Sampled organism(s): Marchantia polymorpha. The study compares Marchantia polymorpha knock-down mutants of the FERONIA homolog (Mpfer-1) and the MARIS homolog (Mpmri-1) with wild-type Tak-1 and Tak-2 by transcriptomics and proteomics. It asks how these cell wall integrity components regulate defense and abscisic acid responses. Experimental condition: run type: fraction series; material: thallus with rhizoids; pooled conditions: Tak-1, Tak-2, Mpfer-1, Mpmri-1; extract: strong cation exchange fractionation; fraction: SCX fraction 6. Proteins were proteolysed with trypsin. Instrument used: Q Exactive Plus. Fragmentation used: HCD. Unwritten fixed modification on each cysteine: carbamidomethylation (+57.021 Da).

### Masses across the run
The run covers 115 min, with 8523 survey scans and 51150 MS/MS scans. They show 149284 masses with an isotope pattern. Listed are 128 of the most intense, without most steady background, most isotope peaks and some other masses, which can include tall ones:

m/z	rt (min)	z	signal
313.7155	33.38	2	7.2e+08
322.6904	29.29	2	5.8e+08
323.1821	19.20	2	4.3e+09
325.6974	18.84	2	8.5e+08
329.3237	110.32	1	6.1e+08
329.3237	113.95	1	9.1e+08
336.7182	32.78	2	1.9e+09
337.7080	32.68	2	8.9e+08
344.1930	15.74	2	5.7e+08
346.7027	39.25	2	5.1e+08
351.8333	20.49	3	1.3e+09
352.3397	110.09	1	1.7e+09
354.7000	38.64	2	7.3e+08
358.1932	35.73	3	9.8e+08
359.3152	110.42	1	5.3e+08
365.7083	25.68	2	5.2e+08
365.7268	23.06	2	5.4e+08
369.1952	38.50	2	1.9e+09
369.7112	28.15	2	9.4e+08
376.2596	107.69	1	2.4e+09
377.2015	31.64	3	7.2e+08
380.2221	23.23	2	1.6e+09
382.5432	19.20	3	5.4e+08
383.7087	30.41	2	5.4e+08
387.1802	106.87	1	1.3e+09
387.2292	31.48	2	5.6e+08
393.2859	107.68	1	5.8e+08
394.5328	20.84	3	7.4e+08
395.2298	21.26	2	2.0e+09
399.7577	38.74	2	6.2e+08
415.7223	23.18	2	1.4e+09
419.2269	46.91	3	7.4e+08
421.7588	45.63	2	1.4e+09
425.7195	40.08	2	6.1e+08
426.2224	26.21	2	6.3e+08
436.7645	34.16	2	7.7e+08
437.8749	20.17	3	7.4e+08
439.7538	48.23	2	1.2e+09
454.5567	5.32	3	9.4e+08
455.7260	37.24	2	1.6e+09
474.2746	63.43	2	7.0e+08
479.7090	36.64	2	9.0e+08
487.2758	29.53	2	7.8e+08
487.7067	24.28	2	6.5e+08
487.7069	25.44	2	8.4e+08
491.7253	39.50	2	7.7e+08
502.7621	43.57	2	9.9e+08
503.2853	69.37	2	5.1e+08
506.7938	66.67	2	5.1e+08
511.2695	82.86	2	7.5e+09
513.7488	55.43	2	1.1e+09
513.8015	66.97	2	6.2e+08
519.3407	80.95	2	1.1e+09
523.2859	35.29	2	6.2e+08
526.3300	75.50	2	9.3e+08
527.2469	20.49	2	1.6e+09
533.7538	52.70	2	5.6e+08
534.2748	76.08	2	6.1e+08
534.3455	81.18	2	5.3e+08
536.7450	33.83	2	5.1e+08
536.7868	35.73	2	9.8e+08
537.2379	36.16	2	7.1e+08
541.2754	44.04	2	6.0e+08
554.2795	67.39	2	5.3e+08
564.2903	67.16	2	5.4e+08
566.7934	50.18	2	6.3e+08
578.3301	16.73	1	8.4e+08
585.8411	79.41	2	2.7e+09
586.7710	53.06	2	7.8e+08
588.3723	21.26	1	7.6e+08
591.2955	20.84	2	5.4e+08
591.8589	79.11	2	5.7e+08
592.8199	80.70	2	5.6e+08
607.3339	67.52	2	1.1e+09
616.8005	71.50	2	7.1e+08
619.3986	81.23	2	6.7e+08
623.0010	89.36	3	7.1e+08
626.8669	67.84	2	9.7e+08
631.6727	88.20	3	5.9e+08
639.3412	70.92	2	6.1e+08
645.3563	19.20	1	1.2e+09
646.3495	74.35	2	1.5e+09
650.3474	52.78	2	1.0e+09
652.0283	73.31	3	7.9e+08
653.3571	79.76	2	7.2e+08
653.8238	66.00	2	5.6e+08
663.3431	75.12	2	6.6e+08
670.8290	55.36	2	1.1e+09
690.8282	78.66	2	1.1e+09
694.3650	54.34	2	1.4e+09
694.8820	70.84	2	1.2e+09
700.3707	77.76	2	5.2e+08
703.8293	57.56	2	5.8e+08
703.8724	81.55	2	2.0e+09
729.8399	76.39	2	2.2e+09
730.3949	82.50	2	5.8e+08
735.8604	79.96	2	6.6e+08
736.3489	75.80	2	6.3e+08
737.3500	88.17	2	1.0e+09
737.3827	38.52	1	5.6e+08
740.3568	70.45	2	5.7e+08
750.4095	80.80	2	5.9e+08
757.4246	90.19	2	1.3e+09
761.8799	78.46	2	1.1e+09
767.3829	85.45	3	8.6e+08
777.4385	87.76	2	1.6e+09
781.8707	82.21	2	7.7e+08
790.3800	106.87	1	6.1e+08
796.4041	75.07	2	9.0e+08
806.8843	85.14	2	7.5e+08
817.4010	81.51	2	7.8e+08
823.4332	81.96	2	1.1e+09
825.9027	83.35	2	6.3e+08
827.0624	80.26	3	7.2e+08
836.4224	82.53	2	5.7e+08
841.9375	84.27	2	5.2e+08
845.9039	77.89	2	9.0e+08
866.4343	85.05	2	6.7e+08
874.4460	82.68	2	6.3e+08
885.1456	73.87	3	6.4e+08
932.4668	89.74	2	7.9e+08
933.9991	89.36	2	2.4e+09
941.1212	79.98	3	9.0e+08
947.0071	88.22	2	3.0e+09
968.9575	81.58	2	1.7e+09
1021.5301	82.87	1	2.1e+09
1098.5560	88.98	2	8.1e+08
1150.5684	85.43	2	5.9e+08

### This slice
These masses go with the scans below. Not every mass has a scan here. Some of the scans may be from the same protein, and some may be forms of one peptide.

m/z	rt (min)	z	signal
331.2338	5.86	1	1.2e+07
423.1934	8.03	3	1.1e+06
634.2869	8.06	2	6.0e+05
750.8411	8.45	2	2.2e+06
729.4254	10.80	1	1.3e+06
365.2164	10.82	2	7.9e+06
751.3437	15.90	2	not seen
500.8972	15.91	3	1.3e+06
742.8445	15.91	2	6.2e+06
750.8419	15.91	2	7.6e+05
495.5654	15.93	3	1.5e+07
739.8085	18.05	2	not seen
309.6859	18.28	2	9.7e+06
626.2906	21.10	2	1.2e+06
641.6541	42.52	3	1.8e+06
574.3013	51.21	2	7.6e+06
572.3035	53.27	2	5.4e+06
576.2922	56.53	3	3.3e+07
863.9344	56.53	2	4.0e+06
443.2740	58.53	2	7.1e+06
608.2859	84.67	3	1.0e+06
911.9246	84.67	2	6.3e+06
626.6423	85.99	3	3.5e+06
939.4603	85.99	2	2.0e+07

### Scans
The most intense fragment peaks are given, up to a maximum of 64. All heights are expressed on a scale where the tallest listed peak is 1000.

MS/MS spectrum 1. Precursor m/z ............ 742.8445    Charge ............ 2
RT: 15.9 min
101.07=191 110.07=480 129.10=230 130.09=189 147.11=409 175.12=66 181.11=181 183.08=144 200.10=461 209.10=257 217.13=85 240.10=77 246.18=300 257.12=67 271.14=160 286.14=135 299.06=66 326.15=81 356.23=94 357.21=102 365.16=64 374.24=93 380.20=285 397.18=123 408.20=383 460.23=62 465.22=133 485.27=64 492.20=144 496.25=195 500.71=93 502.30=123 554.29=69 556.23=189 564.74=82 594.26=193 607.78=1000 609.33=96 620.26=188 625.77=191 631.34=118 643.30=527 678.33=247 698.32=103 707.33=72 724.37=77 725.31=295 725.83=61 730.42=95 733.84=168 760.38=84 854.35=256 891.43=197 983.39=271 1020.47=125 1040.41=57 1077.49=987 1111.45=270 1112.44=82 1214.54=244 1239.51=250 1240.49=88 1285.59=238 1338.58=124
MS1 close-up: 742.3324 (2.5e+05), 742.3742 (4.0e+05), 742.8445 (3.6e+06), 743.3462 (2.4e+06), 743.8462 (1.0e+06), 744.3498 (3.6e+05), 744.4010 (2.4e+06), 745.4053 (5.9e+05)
Fragment assignments: 147.11 -> y1 | 246.18 -> y2 | 374.24 -> y3 | 502.30 -> y4 | 631.34 -> y5 | 760.38 -> y6 | 891.43 -> y7 | 1020.47 -> y8 | 1077.49 -> y9 | 1214.54 -> y10 | 607.78 -> y10^2+ | 1285.59 -> y11 | 643.30 -> y11^2+ | 707.33 -> y12^2+ | 200.10 -> b2 | 271.14 -> b3 | 408.20 -> b4 | 465.22 -> b5 | 594.26 -> b6 | 725.31 -> b7 | 854.35 -> b8 | 983.39 -> b9 | 492.20 -> b9^2+ | 1111.45 -> b10 | 556.23 -> b10^2+ | 1239.51 -> b11 | 620.26 -> b11^2+ | 1338.58 -> b12 | 129.10 -> y1-H2O | 130.09 -> y1-NH3 | 356.23 -> y3-H2O | 357.21 -> y3-NH3 | 485.27 -> y4-NH3 | 698.32 -> y12-H2O^2+ | 183.08 -> b2-NH3 | 380.20 -> a4 | 733.84 -> p-H2O^2+ | 181.11 -> int(AH-CO) | 209.10 -> int(AH) | 257.12 -> int(QQ) | 101.07 -> imm. Q | 110.07 -> imm. H
Best match: AQAHGEMEEQQVK
Conf.: 99%
From: Uncharacterized protein (AXG93_2269s1110, A0A176VIP7)

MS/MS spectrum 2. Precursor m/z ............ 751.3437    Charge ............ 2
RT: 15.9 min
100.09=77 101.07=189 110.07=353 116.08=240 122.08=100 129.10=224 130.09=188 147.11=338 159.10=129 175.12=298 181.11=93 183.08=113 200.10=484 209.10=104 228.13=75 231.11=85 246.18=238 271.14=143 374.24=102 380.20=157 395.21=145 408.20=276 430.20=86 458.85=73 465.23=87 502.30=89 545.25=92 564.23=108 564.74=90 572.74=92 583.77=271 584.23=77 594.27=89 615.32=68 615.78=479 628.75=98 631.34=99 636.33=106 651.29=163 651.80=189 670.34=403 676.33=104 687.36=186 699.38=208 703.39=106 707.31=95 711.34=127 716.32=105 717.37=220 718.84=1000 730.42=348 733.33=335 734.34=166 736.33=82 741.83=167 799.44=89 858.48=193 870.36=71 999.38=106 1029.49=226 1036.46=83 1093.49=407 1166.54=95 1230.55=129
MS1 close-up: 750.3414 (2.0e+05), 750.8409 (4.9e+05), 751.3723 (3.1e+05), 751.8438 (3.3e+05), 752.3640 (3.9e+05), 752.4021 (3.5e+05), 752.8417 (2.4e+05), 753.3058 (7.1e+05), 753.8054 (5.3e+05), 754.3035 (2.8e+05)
Fragment assignments: 147.11 -> y1 | 246.18 -> y2 | 374.24 -> y3 | 502.30 -> y4 | 631.34 -> y5 | 1036.46 -> y8 | 1093.49 -> y9 | 1230.55 -> y10 | 615.78 -> y10^2+ | 651.29 -> y11^2+ | 200.10 -> b2 | 271.14 -> b3 | 408.20 -> b4 | 465.23 -> b5 | 594.27 -> b6 | 870.36 -> b8 | 999.38 -> b9 | 564.23 -> b10^2+ | 129.10 -> y1-H2O | 130.09 -> y1-NH3 | 1029.49 -> y9-CH4SO | 583.77 -> y10-CH4SO^2+ | 183.08 -> b2-NH3 | 380.20 -> a4 | 718.84 -> p-CH4SO^2+ | 741.83 -> p-H2O^2+ | 101.07 -> imm. Q | 110.07 -> imm. H | 651.80 -> y11^2+ 13C
Best match: AQAHGEM[Oxidation]EEQQVK as its M+1 isotope
Conf.: 99%
From: Uncharacterized protein (AXG93_2269s1110, A0A176VIP7)

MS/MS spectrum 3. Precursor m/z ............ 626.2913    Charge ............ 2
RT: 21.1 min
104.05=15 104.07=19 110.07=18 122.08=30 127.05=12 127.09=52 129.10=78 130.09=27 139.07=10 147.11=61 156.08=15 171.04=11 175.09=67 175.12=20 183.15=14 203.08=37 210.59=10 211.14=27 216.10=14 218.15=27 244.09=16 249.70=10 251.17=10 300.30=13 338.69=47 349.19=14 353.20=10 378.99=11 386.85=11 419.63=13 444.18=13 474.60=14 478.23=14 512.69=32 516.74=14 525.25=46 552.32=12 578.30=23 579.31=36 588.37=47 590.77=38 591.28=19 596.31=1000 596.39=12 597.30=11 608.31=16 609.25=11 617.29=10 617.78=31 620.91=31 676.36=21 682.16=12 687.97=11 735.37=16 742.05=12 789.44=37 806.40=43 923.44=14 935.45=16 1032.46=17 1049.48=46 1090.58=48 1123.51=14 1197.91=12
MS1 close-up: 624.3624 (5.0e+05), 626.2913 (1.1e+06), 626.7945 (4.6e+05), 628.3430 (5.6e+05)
Fragment assignments: 147.11 -> y1 | 218.15 -> y2 | 349.19 -> y3 | 478.23 -> y4 | 735.37 -> y6 | 806.40 -> y7 | 935.45 -> y8 | 1049.48 -> y9 | 525.25 -> y9^2+ | 590.77 -> y10^2+ | 203.08 -> b2 | 129.10 -> y1-H2O | 130.09 -> y1-NH3 | 1032.46 -> y9-NH3 | 516.74 -> y9-NH3^2+ | 175.09 -> a2 | 617.29 -> p-H2O^2+ | 617.78 -> p-NH3^2+ | 104.05 -> imm. M
Best match: AMNEAEKEMAK
Conf.: 99%
From: Uncharacterized protein (AXG93_2269s1110, A0A176VIP7)

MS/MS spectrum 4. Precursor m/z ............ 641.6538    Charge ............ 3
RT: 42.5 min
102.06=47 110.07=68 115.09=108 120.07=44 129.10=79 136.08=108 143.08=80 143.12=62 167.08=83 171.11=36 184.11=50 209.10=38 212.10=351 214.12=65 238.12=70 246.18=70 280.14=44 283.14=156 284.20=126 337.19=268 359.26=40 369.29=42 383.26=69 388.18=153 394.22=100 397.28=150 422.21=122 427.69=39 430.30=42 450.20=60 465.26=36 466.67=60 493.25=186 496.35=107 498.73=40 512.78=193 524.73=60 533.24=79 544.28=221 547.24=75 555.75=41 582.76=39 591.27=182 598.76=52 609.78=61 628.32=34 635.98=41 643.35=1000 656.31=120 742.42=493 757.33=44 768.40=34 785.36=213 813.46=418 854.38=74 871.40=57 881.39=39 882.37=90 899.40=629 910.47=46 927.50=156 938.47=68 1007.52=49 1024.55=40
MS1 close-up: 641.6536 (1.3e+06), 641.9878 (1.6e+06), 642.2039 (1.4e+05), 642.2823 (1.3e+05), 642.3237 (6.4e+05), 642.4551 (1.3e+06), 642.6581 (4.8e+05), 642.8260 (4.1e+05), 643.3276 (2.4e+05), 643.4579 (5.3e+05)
Fragment assignments: 120.07 -> y1 | 388.18 -> y5 | 544.28 -> y6 | 643.35 -> y7 | 742.42 -> y8 | 813.46 -> y9 | 927.50 -> y10 | 1024.55 -> y11 | 512.78 -> y11^2+ | 143.08 -> b2 | 214.12 -> b3 | 422.21 -> b5 | 493.25 -> b6 | 656.31 -> b7 | 785.36 -> b8 | 899.40 -> b9 | 450.20 -> b9^2+ | 498.73 -> b10^2+ | 555.75 -> b11^2+ | 591.27 -> b12^2+ | 102.06 -> y1-H2O | 910.47 -> y10-NH3 | 1007.52 -> y11-NH3 | 881.39 -> b9-H2O | 882.37 -> b9-NH3 | 547.24 -> b11-NH3^2+ | 115.09 -> a2 | 394.22 -> a5 | 465.26 -> a6 | 628.32 -> a7 | 871.40 -> a9 | 635.98 -> p-NH3^3+ | 143.12 -> int(AV-CO) | 171.11 -> int(AV) | 184.11 -> int(NP-CO) | 209.10 -> int(AH) | 212.10 -> int(NP) | 280.14 -> int(AAH) | 283.14 -> int(PNA) | 110.07 -> imm. H | 136.08 -> imm. Y
Best match: AAAAHAYENPNAVVRPGGGT
Conf.: 99%
From: Uncharacterized protein (AXG93_2269s1110, A0A176VIP7)

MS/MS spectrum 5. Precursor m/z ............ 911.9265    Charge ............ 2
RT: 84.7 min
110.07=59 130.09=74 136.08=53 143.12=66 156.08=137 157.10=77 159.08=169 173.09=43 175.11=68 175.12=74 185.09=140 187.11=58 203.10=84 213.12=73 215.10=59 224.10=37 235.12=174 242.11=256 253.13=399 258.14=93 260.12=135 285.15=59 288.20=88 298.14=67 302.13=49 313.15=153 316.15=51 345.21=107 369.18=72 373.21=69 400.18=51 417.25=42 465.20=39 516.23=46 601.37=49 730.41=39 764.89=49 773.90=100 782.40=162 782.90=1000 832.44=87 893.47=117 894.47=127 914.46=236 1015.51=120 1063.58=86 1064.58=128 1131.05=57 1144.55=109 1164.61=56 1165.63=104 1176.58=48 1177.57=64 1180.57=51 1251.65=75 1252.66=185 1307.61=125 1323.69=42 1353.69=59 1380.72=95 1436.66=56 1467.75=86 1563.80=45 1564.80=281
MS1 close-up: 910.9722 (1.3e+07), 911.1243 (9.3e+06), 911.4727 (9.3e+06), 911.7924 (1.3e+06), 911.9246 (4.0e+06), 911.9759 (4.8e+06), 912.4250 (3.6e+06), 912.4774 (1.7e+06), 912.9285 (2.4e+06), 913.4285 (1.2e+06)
Fragment assignments: 175.12 -> y1 | 914.46 -> y7 | 1015.51 -> y8 | 1144.55 -> y9 | 1307.61 -> y10 | 1436.66 -> y11 | 215.10 -> b2 | 316.15 -> b3 | 516.23 -> b5 | 298.14 -> b3-H2O | 369.18 -> b4-H2O | 187.11 -> a2 | 136.08 -> imm. Y
Best match: DVTAEYETPWWQAAR
Conf.: 99%
From: Chromo domain-containing protein (AXG93_1474s1010, A0A176WCS3)
Apparently also in the isolation window: SAVPSGASTGIYEALELR (2+, m/z 910.97): 159.08 -> b2 | 258.14 -> b3 | 288.20 -> y2 | 417.25 -> y3 | 601.37 -> y5 | 730.41 -> y6 | 893.47 -> y7 | 1063.58 -> y9 | 1251.65 -> y11 | 1563.80 -> y15

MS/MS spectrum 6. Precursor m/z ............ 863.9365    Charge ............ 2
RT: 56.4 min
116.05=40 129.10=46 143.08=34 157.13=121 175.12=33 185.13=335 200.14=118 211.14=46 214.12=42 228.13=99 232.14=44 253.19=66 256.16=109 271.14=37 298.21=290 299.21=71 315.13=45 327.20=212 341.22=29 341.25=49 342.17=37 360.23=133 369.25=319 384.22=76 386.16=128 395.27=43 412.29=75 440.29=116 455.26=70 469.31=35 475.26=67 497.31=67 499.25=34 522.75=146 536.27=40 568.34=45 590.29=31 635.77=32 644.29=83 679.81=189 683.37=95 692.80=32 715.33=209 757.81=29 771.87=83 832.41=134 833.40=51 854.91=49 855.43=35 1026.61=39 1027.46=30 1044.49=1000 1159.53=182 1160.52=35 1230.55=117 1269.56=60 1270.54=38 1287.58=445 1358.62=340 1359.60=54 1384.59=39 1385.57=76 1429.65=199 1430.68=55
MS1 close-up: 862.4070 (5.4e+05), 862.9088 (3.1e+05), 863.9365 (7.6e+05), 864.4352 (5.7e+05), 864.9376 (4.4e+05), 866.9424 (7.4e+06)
Fragment assignments: 175.12 -> y1 | 232.14 -> y2 | 360.23 -> y3 | 475.26 -> y4 | 590.29 -> y5 | 832.41 -> y7 | 1044.49 -> y9 | 522.75 -> y9^2+ | 1159.53 -> y10 | 1230.55 -> y11 | 1287.58 -> y12 | 644.29 -> y12^2+ | 1358.62 -> y13 | 679.81 -> y13^2+ | 1429.65 -> y14 | 715.33 -> y14^2+ | 771.87 -> y15^2+ | 185.13 -> b2 | 298.21 -> b3 | 369.25 -> b4 | 440.29 -> b5 | 497.31 -> b6 | 568.34 -> b7 | 683.37 -> b8 | 1027.46 -> y9-NH3 | 1269.56 -> y12-H2O | 1270.54 -> y12-NH3 | 635.77 -> y12-NH3^2+ | 157.13 -> a2 | 341.25 -> a4 | 412.29 -> a5 | 469.31 -> a6 | 143.08 -> int(AA) | 256.16 -> int(IAA) | 271.14 -> int(AAGA) | 315.13 -> int(AGAD)
Best match: ALIAAGADPDLEDDKGR
Conf.: 99%
From: Chromo domain-containing protein (AXG93_1474s1010, A0A176WCS3)

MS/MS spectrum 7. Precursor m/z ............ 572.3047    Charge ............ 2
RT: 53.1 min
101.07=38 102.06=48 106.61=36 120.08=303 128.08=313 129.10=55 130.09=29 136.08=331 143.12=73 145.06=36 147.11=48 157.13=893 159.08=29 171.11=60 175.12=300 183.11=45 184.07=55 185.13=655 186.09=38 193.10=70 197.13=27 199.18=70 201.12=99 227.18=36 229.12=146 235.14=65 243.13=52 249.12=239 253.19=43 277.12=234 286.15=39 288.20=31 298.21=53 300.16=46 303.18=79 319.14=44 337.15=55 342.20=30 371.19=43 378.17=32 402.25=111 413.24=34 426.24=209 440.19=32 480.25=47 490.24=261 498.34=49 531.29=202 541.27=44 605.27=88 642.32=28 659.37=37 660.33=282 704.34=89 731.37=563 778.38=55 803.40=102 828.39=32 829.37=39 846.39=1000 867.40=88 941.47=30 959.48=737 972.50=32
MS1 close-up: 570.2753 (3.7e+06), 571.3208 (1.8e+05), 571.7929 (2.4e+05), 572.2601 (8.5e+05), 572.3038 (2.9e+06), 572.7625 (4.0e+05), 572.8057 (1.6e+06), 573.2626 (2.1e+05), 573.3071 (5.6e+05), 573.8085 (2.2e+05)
Fragment assignments: 175.12 -> y1 | 303.18 -> y2 | 402.25 -> y3 | 531.29 -> y4 | 660.33 -> y5 | 731.37 -> y6 | 846.39 -> y7 | 959.48 -> y8 | 480.25 -> y8^2+ | 185.13 -> b2 | 298.21 -> b3 | 413.24 -> b4 | 286.15 -> y2-NH3 | 642.32 -> y5-H2O | 828.39 -> y7-H2O | 829.37 -> y7-NH3 | 941.47 -> y8-H2O | 157.13 -> a2 | 199.18 -> int(LL-CO) | 201.12 -> int(LD-CO) | 227.18 -> int(LL) | 229.12 -> int(LD) | 300.16 -> int(LDA) | 342.20 -> int(LLD) | 101.07 -> imm. Q | 102.06 -> imm. E
Best match: ALLDAEEVQR
Conf.: 99%
From: Chromo domain-containing protein (AXG93_1474s1010, A0A176WCS3)

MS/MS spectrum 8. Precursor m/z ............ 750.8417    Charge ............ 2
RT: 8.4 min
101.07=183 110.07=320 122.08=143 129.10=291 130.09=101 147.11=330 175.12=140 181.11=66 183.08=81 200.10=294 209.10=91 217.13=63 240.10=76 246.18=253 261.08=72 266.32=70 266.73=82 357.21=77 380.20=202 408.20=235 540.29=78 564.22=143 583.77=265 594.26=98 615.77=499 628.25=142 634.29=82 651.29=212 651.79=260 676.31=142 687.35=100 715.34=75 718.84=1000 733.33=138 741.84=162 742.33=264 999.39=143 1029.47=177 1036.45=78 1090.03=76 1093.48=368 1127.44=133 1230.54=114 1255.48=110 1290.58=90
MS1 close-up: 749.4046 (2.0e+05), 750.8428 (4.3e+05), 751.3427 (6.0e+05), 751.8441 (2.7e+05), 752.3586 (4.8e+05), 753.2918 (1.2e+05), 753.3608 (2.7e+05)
Relative to scan 1, this peptide measures about 15.99 Da heavier. The peaks in common include that scan's b2, b4, b6, y1 and y2. Moved by the same mass, divided by the ion's charge: scan 1's b9 to 999.39, b10 to 1127.44, b10^2+ to 564.22, b11 to 1255.48, b11^2+ to 628.25.
Fragment assignments: 147.11 -> y1 | 246.18 -> y2 | 1036.45 -> y8 | 1093.48 -> y9 | 1230.54 -> y10 | 615.77 -> y10^2+ | 651.29 -> y11^2+ | 200.10 -> b2 | 408.20 -> b4 | 594.26 -> b6 | 999.39 -> b9 | 1127.44 -> b10 | 564.22 -> b10^2+ | 1255.48 -> b11 | 628.25 -> b11^2+ | 129.10 -> y1-H2O | 130.09 -> y1-NH3 | 357.21 -> y3-NH3 | 583.77 -> y10-CH4SO^2+ | 183.08 -> b2-NH3 | 380.20 -> a4 | 718.84 -> p-CH4SO^2+ | 741.84 -> p-H2O^2+ | 742.33 -> p-NH3^2+ | 181.11 -> int(AH-CO) | 209.10 -> int(AH) | 101.07 -> imm. Q | 110.07 -> imm. H | 651.79 -> y11^2+ 13C
Best match: AQAHGEM[Oxidation]EEQQVK
Conf.: 99%
From: Uncharacterized protein (AXG93_2269s1110, A0A176VIP7)

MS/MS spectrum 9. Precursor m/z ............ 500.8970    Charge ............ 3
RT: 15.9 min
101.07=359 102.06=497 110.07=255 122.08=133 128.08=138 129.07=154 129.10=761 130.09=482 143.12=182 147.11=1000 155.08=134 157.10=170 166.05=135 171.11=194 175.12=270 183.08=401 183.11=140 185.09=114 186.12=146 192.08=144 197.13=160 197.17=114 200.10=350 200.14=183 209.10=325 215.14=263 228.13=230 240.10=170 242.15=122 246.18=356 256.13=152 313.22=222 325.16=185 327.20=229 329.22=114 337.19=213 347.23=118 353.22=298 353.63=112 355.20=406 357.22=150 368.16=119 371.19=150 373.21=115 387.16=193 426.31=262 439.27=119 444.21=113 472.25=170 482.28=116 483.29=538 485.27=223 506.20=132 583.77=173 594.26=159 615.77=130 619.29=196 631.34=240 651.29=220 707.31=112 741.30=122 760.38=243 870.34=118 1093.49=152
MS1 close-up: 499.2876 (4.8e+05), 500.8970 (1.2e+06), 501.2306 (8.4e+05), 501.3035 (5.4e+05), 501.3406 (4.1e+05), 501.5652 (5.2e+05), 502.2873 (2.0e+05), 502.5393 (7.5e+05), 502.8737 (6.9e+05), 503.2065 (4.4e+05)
Same neutral mass as scan 8, in a different charge state, but 8 min later. The peaks in common include that scan's b2, b6, y1, y2, y9, y10^2+ and y11^2+.
Fragment assignments: 147.11 -> y1 | 246.18 -> y2 | 631.34 -> y5 | 760.38 -> y6 | 1093.49 -> y9 | 615.77 -> y10^2+ | 651.29 -> y11^2+ | 200.10 -> b2 | 594.26 -> b6 | 741.30 -> b7 | 870.34 -> b8 | 129.10 -> y1-H2O | 130.09 -> y1-NH3 | 357.22 -> y3-NH3 | 485.27 -> y4-NH3 | 583.77 -> y10-CH4SO^2+ | 619.29 -> y11-CH4SO^2+ | 183.08 -> b2-NH3 | 101.07 -> imm. Q | 102.06 -> imm. E | 110.07 -> imm. H
Best match: AQAHGEM[Oxidation]EEQQVK
Conf.: 99%
From: Uncharacterized protein (AXG93_2269s1110, A0A176VIP7)

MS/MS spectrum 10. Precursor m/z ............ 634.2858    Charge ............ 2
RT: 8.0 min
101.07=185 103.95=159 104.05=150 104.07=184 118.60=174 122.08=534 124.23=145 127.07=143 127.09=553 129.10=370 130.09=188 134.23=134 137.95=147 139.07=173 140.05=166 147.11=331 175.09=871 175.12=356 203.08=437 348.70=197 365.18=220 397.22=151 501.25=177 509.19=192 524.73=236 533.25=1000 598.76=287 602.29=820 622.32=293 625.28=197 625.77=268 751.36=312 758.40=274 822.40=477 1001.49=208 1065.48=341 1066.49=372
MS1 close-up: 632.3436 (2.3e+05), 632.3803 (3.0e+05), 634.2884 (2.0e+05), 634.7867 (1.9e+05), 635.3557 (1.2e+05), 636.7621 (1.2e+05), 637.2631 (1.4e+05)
Compared with scan 3, the neutral mass is about 15.99 Da heavier. Shared peaks include scan 3's b2 and y1. Shifted by that mass, divided by the ion's charge: that scan's y3 to 365.18, y6 to 751.36, y7 to 822.40, y9 to 1065.48, y9^2+ to 533.25.
Fragment assignments: 147.11 -> y1 | 365.18 -> y3 | 622.32 -> y5 | 751.36 -> y6 | 822.40 -> y7 | 1065.48 -> y9 | 533.25 -> y9^2+ | 598.76 -> y10^2+ | 203.08 -> b2 | 129.10 -> y1-H2O | 130.09 -> y1-NH3 | 758.40 -> y7-CH4SO | 1001.49 -> y9-CH4SO | 501.25 -> y9-CH4SO^2+ | 524.73 -> y9-NH3^2+ | 175.09 -> a2 | 602.29 -> p-CH4SO^2+ | 625.28 -> p-H2O^2+ | 625.77 -> p-NH3^2+ | 104.05 -> imm. M
Best match: AMNEAEKEM[Oxidation]AK
Conf.: 99%
From: Uncharacterized protein (AXG93_2269s1110, A0A176VIP7)

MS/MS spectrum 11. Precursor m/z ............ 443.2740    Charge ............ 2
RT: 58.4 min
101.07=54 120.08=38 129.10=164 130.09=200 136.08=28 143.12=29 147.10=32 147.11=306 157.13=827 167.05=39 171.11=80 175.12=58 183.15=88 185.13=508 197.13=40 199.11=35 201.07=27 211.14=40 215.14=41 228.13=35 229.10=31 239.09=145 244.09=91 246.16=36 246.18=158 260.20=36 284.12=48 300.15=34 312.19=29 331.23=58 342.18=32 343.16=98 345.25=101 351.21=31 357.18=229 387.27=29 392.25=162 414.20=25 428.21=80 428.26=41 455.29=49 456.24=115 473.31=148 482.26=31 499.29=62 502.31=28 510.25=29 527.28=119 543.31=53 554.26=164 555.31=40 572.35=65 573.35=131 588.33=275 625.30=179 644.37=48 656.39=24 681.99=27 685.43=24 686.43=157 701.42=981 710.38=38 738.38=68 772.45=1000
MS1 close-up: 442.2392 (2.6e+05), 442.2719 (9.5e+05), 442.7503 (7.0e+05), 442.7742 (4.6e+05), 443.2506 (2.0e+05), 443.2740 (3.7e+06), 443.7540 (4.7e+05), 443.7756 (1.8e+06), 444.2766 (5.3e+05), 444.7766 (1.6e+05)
Fragment assignments: 147.11 -> y1 | 246.18 -> y2 | 345.25 -> y3 | 473.31 -> y4 | 588.33 -> y5 | 701.42 -> y6 | 351.21 -> y6^2+ | 772.45 -> y7 | 185.13 -> b2 | 129.10 -> y1-H2O | 130.09 -> y1-NH3 | 455.29 -> y4-H2O | 157.13 -> a2 | 228.13 -> int(QV) | 244.09 -> int(DQ) | 300.15 -> int(ALD) | 343.16 -> int(DQV) | 357.18 -> int(LDQ) | 428.21 -> int(ALDQ) | 101.07 -> imm. Q
Best match: IALDQVVK
Conf.: 99%
From: Chromo domain-containing protein (AXG93_1474s1010, A0A176WCS3)

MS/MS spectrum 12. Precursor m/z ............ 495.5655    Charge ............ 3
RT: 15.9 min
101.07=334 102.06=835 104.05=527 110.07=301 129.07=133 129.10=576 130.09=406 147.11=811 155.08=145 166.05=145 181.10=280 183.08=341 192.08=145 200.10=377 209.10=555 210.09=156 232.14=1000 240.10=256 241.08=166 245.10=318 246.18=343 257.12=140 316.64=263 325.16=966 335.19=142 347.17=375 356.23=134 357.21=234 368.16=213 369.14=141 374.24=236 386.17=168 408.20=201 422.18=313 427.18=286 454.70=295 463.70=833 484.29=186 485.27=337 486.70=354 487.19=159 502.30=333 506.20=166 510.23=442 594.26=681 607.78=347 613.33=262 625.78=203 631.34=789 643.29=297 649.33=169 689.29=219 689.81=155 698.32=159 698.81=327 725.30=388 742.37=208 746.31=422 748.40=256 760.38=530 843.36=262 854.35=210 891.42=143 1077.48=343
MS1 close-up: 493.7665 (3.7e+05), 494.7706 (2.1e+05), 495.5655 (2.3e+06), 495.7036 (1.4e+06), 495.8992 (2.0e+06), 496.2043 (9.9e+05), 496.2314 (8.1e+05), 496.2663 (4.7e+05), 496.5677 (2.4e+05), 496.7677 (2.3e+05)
The same neutral mass as scan 1, at another charge and at about the same time. Recurring here: that scan's y3, y4, y5, y6, y7, y9, y10^2+ and y11^2+.
Fragment assignments: 147.11 -> y1 | 246.18 -> y2 | 374.24 -> y3 | 502.30 -> y4 | 631.34 -> y5 | 760.38 -> y6 | 891.42 -> y7 | 1077.48 -> y9 | 607.78 -> y10^2+ | 643.29 -> y11^2+ | 200.10 -> b2 | 408.20 -> b4 | 594.26 -> b6 | 725.30 -> b7 | 854.35 -> b8 | 129.10 -> y1-H2O | 130.09 -> y1-NH3 | 356.23 -> y3-H2O | 357.21 -> y3-NH3 | 484.29 -> y4-H2O | 485.27 -> y4-NH3 | 613.33 -> y5-H2O | 742.37 -> y6-H2O | 698.32 -> y12-H2O^2+ | 698.81 -> y12-NH3^2+ | 183.08 -> b2-NH3 | 209.10 -> int(AH) | 257.12 -> int(QQ) | 368.16 -> int(EQQ-H2O) | 386.17 -> int(EQQ) | 101.07 -> imm. Q | 102.06 -> imm. E | 104.05 -> imm. M | 110.07 -> imm. H
Best match: AQAHGEMEEQQVK
Conf.: 99%
From: Uncharacterized protein (AXG93_2269s1110, A0A176VIP7)

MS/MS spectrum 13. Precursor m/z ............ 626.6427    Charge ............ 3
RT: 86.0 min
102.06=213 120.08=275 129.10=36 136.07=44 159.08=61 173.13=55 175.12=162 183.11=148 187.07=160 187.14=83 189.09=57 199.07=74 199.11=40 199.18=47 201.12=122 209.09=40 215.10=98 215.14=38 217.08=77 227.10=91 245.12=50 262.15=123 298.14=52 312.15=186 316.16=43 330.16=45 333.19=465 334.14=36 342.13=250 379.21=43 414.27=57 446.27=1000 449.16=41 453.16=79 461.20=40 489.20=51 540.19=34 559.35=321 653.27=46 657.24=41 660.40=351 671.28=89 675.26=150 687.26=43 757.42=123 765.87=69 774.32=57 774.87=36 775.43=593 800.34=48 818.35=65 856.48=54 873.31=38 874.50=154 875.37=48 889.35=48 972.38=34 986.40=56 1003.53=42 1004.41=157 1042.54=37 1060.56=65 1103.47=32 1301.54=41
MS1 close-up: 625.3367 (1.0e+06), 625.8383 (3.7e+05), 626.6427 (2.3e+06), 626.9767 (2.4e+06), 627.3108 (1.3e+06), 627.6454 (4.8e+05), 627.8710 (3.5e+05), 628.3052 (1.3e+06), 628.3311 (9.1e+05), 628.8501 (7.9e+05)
Fragment assignments: 175.12 -> y1 | 262.15 -> y2 | 333.19 -> y3 | 446.27 -> y4 | 559.35 -> y5 | 660.40 -> y6 | 775.43 -> y7 | 874.50 -> y8 | 1003.53 -> y9 | 1060.56 -> y10 | 774.87 -> y14^2+ | 201.12 -> b2 | 330.16 -> b3 | 671.28 -> b6 | 818.35 -> b7 | 875.37 -> b8 | 1004.41 -> b9 | 1103.47 -> b10 | 245.12 -> y2-NH3 | 316.16 -> y3-NH3 | 757.42 -> y7-H2O | 379.21 -> y7-H2O^2+ | 856.48 -> y8-H2O | 1042.54 -> y10-H2O | 765.87 -> y14-H2O^2+ | 183.11 -> b2-H2O | 312.15 -> b3-H2O | 653.27 -> b6-H2O | 800.34 -> b7-H2O | 986.40 -> b9-H2O | 1301.54 -> b12-H2O | 173.13 -> a2 | 159.08 -> int(AS) | 187.07 -> int(GE) | 187.14 -> int(TI-CO) | 189.09 -> int(SE-CO) | 199.07 -> int(SE-H2O) | 199.11 -> int(EP-CO) | 209.09 -> int(EP-H2O) | 215.10 -> int(VD) | 215.14 -> int(TI) | 217.08 -> int(SE) | 227.10 -> int(EP) | 334.14 -> int(FGE) | 342.13 -> int(PED) | 449.16 -> int(EDFG) | 489.20 -> int(PEDF) | 675.26 -> int(PEDFGE) | 102.06 -> imm. E | 120.08 -> imm. F
Best match: ISEPEDFGEVDTILASR
Conf.: 99%
From: Chromo domain-containing protein (AXG93_1474s1010, A0A176WCS3)

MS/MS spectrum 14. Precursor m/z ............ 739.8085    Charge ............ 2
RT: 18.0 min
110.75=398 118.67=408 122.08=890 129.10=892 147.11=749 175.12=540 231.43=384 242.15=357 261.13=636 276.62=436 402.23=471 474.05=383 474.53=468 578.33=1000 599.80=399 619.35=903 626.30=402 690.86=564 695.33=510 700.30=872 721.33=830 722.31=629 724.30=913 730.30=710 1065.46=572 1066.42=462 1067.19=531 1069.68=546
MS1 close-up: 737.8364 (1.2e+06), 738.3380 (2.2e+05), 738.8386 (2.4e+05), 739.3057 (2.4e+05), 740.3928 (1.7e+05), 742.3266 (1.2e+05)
Fragment assignments: none made
Best match: no peptide assigned

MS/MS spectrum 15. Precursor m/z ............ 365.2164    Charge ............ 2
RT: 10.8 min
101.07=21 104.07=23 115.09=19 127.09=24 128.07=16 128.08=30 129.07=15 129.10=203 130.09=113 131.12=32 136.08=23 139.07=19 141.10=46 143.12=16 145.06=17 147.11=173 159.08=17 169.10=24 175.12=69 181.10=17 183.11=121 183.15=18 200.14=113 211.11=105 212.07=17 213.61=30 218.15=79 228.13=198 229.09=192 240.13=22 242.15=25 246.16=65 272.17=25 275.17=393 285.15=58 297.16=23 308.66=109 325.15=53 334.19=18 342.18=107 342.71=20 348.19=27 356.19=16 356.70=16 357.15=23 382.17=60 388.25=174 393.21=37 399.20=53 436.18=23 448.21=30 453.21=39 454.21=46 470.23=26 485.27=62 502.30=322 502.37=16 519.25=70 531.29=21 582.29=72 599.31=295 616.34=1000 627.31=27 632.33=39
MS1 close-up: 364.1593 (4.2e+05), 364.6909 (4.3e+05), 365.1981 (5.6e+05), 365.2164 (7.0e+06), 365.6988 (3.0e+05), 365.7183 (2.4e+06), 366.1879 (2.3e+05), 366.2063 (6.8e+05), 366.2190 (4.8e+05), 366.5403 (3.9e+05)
Fragment assignments: 147.11 -> y1 | 218.15 -> y2 | 275.17 -> y3 | 388.25 -> y4 | 502.30 -> y5 | 616.34 -> y6 | 228.13 -> b2 | 342.18 -> b3 | 129.10 -> y1-H2O | 130.09 -> y1-NH3 | 485.27 -> y5-NH3 | 599.31 -> y6-NH3 | 211.11 -> b2-NH3 | 325.15 -> b3-NH3 | 200.14 -> a2 | 356.70 -> p-NH3^2+ | 101.07 -> int(GA-CO) | 129.07 -> int(GA) | 229.09 -> int(NN) | 242.15 -> int(IGA) | 285.15 -> int(NIG) | 356.19 -> int(NIGA) | 399.20 -> int(NNIG)
Best match: INNIGAK
Conf.: 99%
From: Uncharacterized protein (AXG93_2269s1110, A0A176VIP7)

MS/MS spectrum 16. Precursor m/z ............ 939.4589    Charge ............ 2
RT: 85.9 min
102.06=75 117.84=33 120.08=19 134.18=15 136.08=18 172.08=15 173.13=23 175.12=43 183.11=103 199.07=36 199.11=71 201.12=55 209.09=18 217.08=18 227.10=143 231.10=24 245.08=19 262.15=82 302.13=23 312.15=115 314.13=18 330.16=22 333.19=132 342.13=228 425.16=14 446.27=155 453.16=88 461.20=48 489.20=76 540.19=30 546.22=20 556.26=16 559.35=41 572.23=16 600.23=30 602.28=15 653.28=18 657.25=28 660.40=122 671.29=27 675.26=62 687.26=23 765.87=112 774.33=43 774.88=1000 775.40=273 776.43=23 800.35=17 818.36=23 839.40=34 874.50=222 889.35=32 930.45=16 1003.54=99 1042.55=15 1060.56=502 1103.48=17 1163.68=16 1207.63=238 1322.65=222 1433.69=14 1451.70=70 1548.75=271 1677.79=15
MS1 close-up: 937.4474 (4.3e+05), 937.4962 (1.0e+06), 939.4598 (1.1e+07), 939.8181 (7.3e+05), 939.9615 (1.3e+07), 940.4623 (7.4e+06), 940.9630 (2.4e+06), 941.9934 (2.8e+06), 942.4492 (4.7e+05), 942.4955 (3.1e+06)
The same neutral mass as scan 13, at another charge and at about the same time. Recurring here: scan 13's y3, y4, y5, y6, y8, y9, y10 and y14^2+.
Fragment assignments: 175.12 -> y1 | 262.15 -> y2 | 333.19 -> y3 | 446.27 -> y4 | 559.35 -> y5 | 660.40 -> y6 | 874.50 -> y8 | 1003.54 -> y9 | 1060.56 -> y10 | 1207.63 -> y11 | 1322.65 -> y12 | 1451.70 -> y13 | 1548.75 -> y14 | 774.88 -> y14^2+ | 1677.79 -> y15 | 839.40 -> y15^2+ | 201.12 -> b2 | 330.16 -> b3 | 556.26 -> b5 | 671.29 -> b6 | 818.36 -> b7 | 1103.48 -> b10 | 1042.55 -> y10-H2O | 1433.69 -> y13-H2O | 765.87 -> y14-H2O^2+ | 183.11 -> b2-H2O | 312.15 -> b3-H2O | 653.28 -> b6-H2O | 800.35 -> b7-H2O | 173.13 -> a2 | 930.45 -> p-H2O^2+ | 199.07 -> int(SE-H2O) | 199.11 -> int(EP-CO) | 209.09 -> int(EP-H2O) | 217.08 -> int(SE) | 227.10 -> int(EP) | 245.08 -> int(ED) | 314.13 -> int(SEP) | 342.13 -> int(PED) | 489.20 -> int(PEDF) | 546.22 -> int(PEDFG) | 675.26 -> int(PEDFGE) | 102.06 -> imm. E | 120.08 -> imm. F
Best match: ISEPEDFGEVDTILASR
Conf.: 99%
From: Chromo domain-containing protein (AXG93_1474s1010, A0A176WCS3)

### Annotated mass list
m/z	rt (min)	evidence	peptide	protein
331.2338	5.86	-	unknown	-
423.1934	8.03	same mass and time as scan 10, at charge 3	AMNEAEKEM[Oxidation]AK	Uncharacterized protein (A0A176VIP7)
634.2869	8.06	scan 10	AMNEAEKEM[Oxidation]AK	Uncharacterized protein (A0A176VIP7)
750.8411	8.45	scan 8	AQAHGEM[Oxidation]EEQQVK	Uncharacterized protein (A0A176VIP7)
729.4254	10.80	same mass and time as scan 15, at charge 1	INNIGAK	Uncharacterized protein (A0A176VIP7)
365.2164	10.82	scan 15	INNIGAK	Uncharacterized protein (A0A176VIP7)
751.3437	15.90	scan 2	AQAHGEM[Oxidation]EEQQVK as its M+1 isotope	Uncharacterized protein (A0A176VIP7)
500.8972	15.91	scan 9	AQAHGEM[Oxidation]EEQQVK	Uncharacterized protein (A0A176VIP7)
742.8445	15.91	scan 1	AQAHGEMEEQQVK	Uncharacterized protein (A0A176VIP7)
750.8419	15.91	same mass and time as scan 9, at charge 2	AQAHGEM[Oxidation]EEQQVK	Uncharacterized protein (A0A176VIP7)
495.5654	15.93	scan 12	AQAHGEMEEQQVK	Uncharacterized protein (A0A176VIP7)
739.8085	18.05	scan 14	unknown	-
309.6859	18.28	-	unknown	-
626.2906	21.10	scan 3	AMNEAEKEMAK	Uncharacterized protein (A0A176VIP7)
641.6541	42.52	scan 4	AAAAHAYENPNAVVRPGGGT	Uncharacterized protein (A0A176VIP7)
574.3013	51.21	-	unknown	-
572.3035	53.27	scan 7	ALLDAEEVQR	Chromo domain-containing protein (A0A176WCS3)
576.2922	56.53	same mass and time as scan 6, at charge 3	ALIAAGADPDLEDDKGR	Chromo domain-containing protein (A0A176WCS3)
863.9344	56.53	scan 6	ALIAAGADPDLEDDKGR	Chromo domain-containing protein (A0A176WCS3)
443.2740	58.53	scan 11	IALDQVVK	Chromo domain-containing protein (A0A176WCS3)
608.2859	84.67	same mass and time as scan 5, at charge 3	DVTAEYETPWWQAAR	Chromo domain-containing protein (A0A176WCS3)
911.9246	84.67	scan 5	DVTAEYETPWWQAAR	Chromo domain-containing protein (A0A176WCS3)
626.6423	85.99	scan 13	ISEPEDFGEVDTILASR	Chromo domain-containing protein (A0A176WCS3)
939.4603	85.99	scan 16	ISEPEDFGEVDTILASR	Chromo domain-containing protein (A0A176WCS3)

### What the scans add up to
- Scans 1, 2, 3, 4, 8, 9, 10, 12 and 15: 4 peptides of Uncharacterized protein (AXG93_2269s1110, A0A176VIP7). These scans cover residues 15-21, 40-52, 71-81 and 89-108 of its 108 residues.
- Scans 5, 6, 7, 11, 13 and 16: 5 peptides of Chromo domain-containing protein (AXG93_1474s1010, A0A176WCS3). These scans cover residues 123-139, 168-182, 191-200, 260-276 and 301-308 of its 420 residues.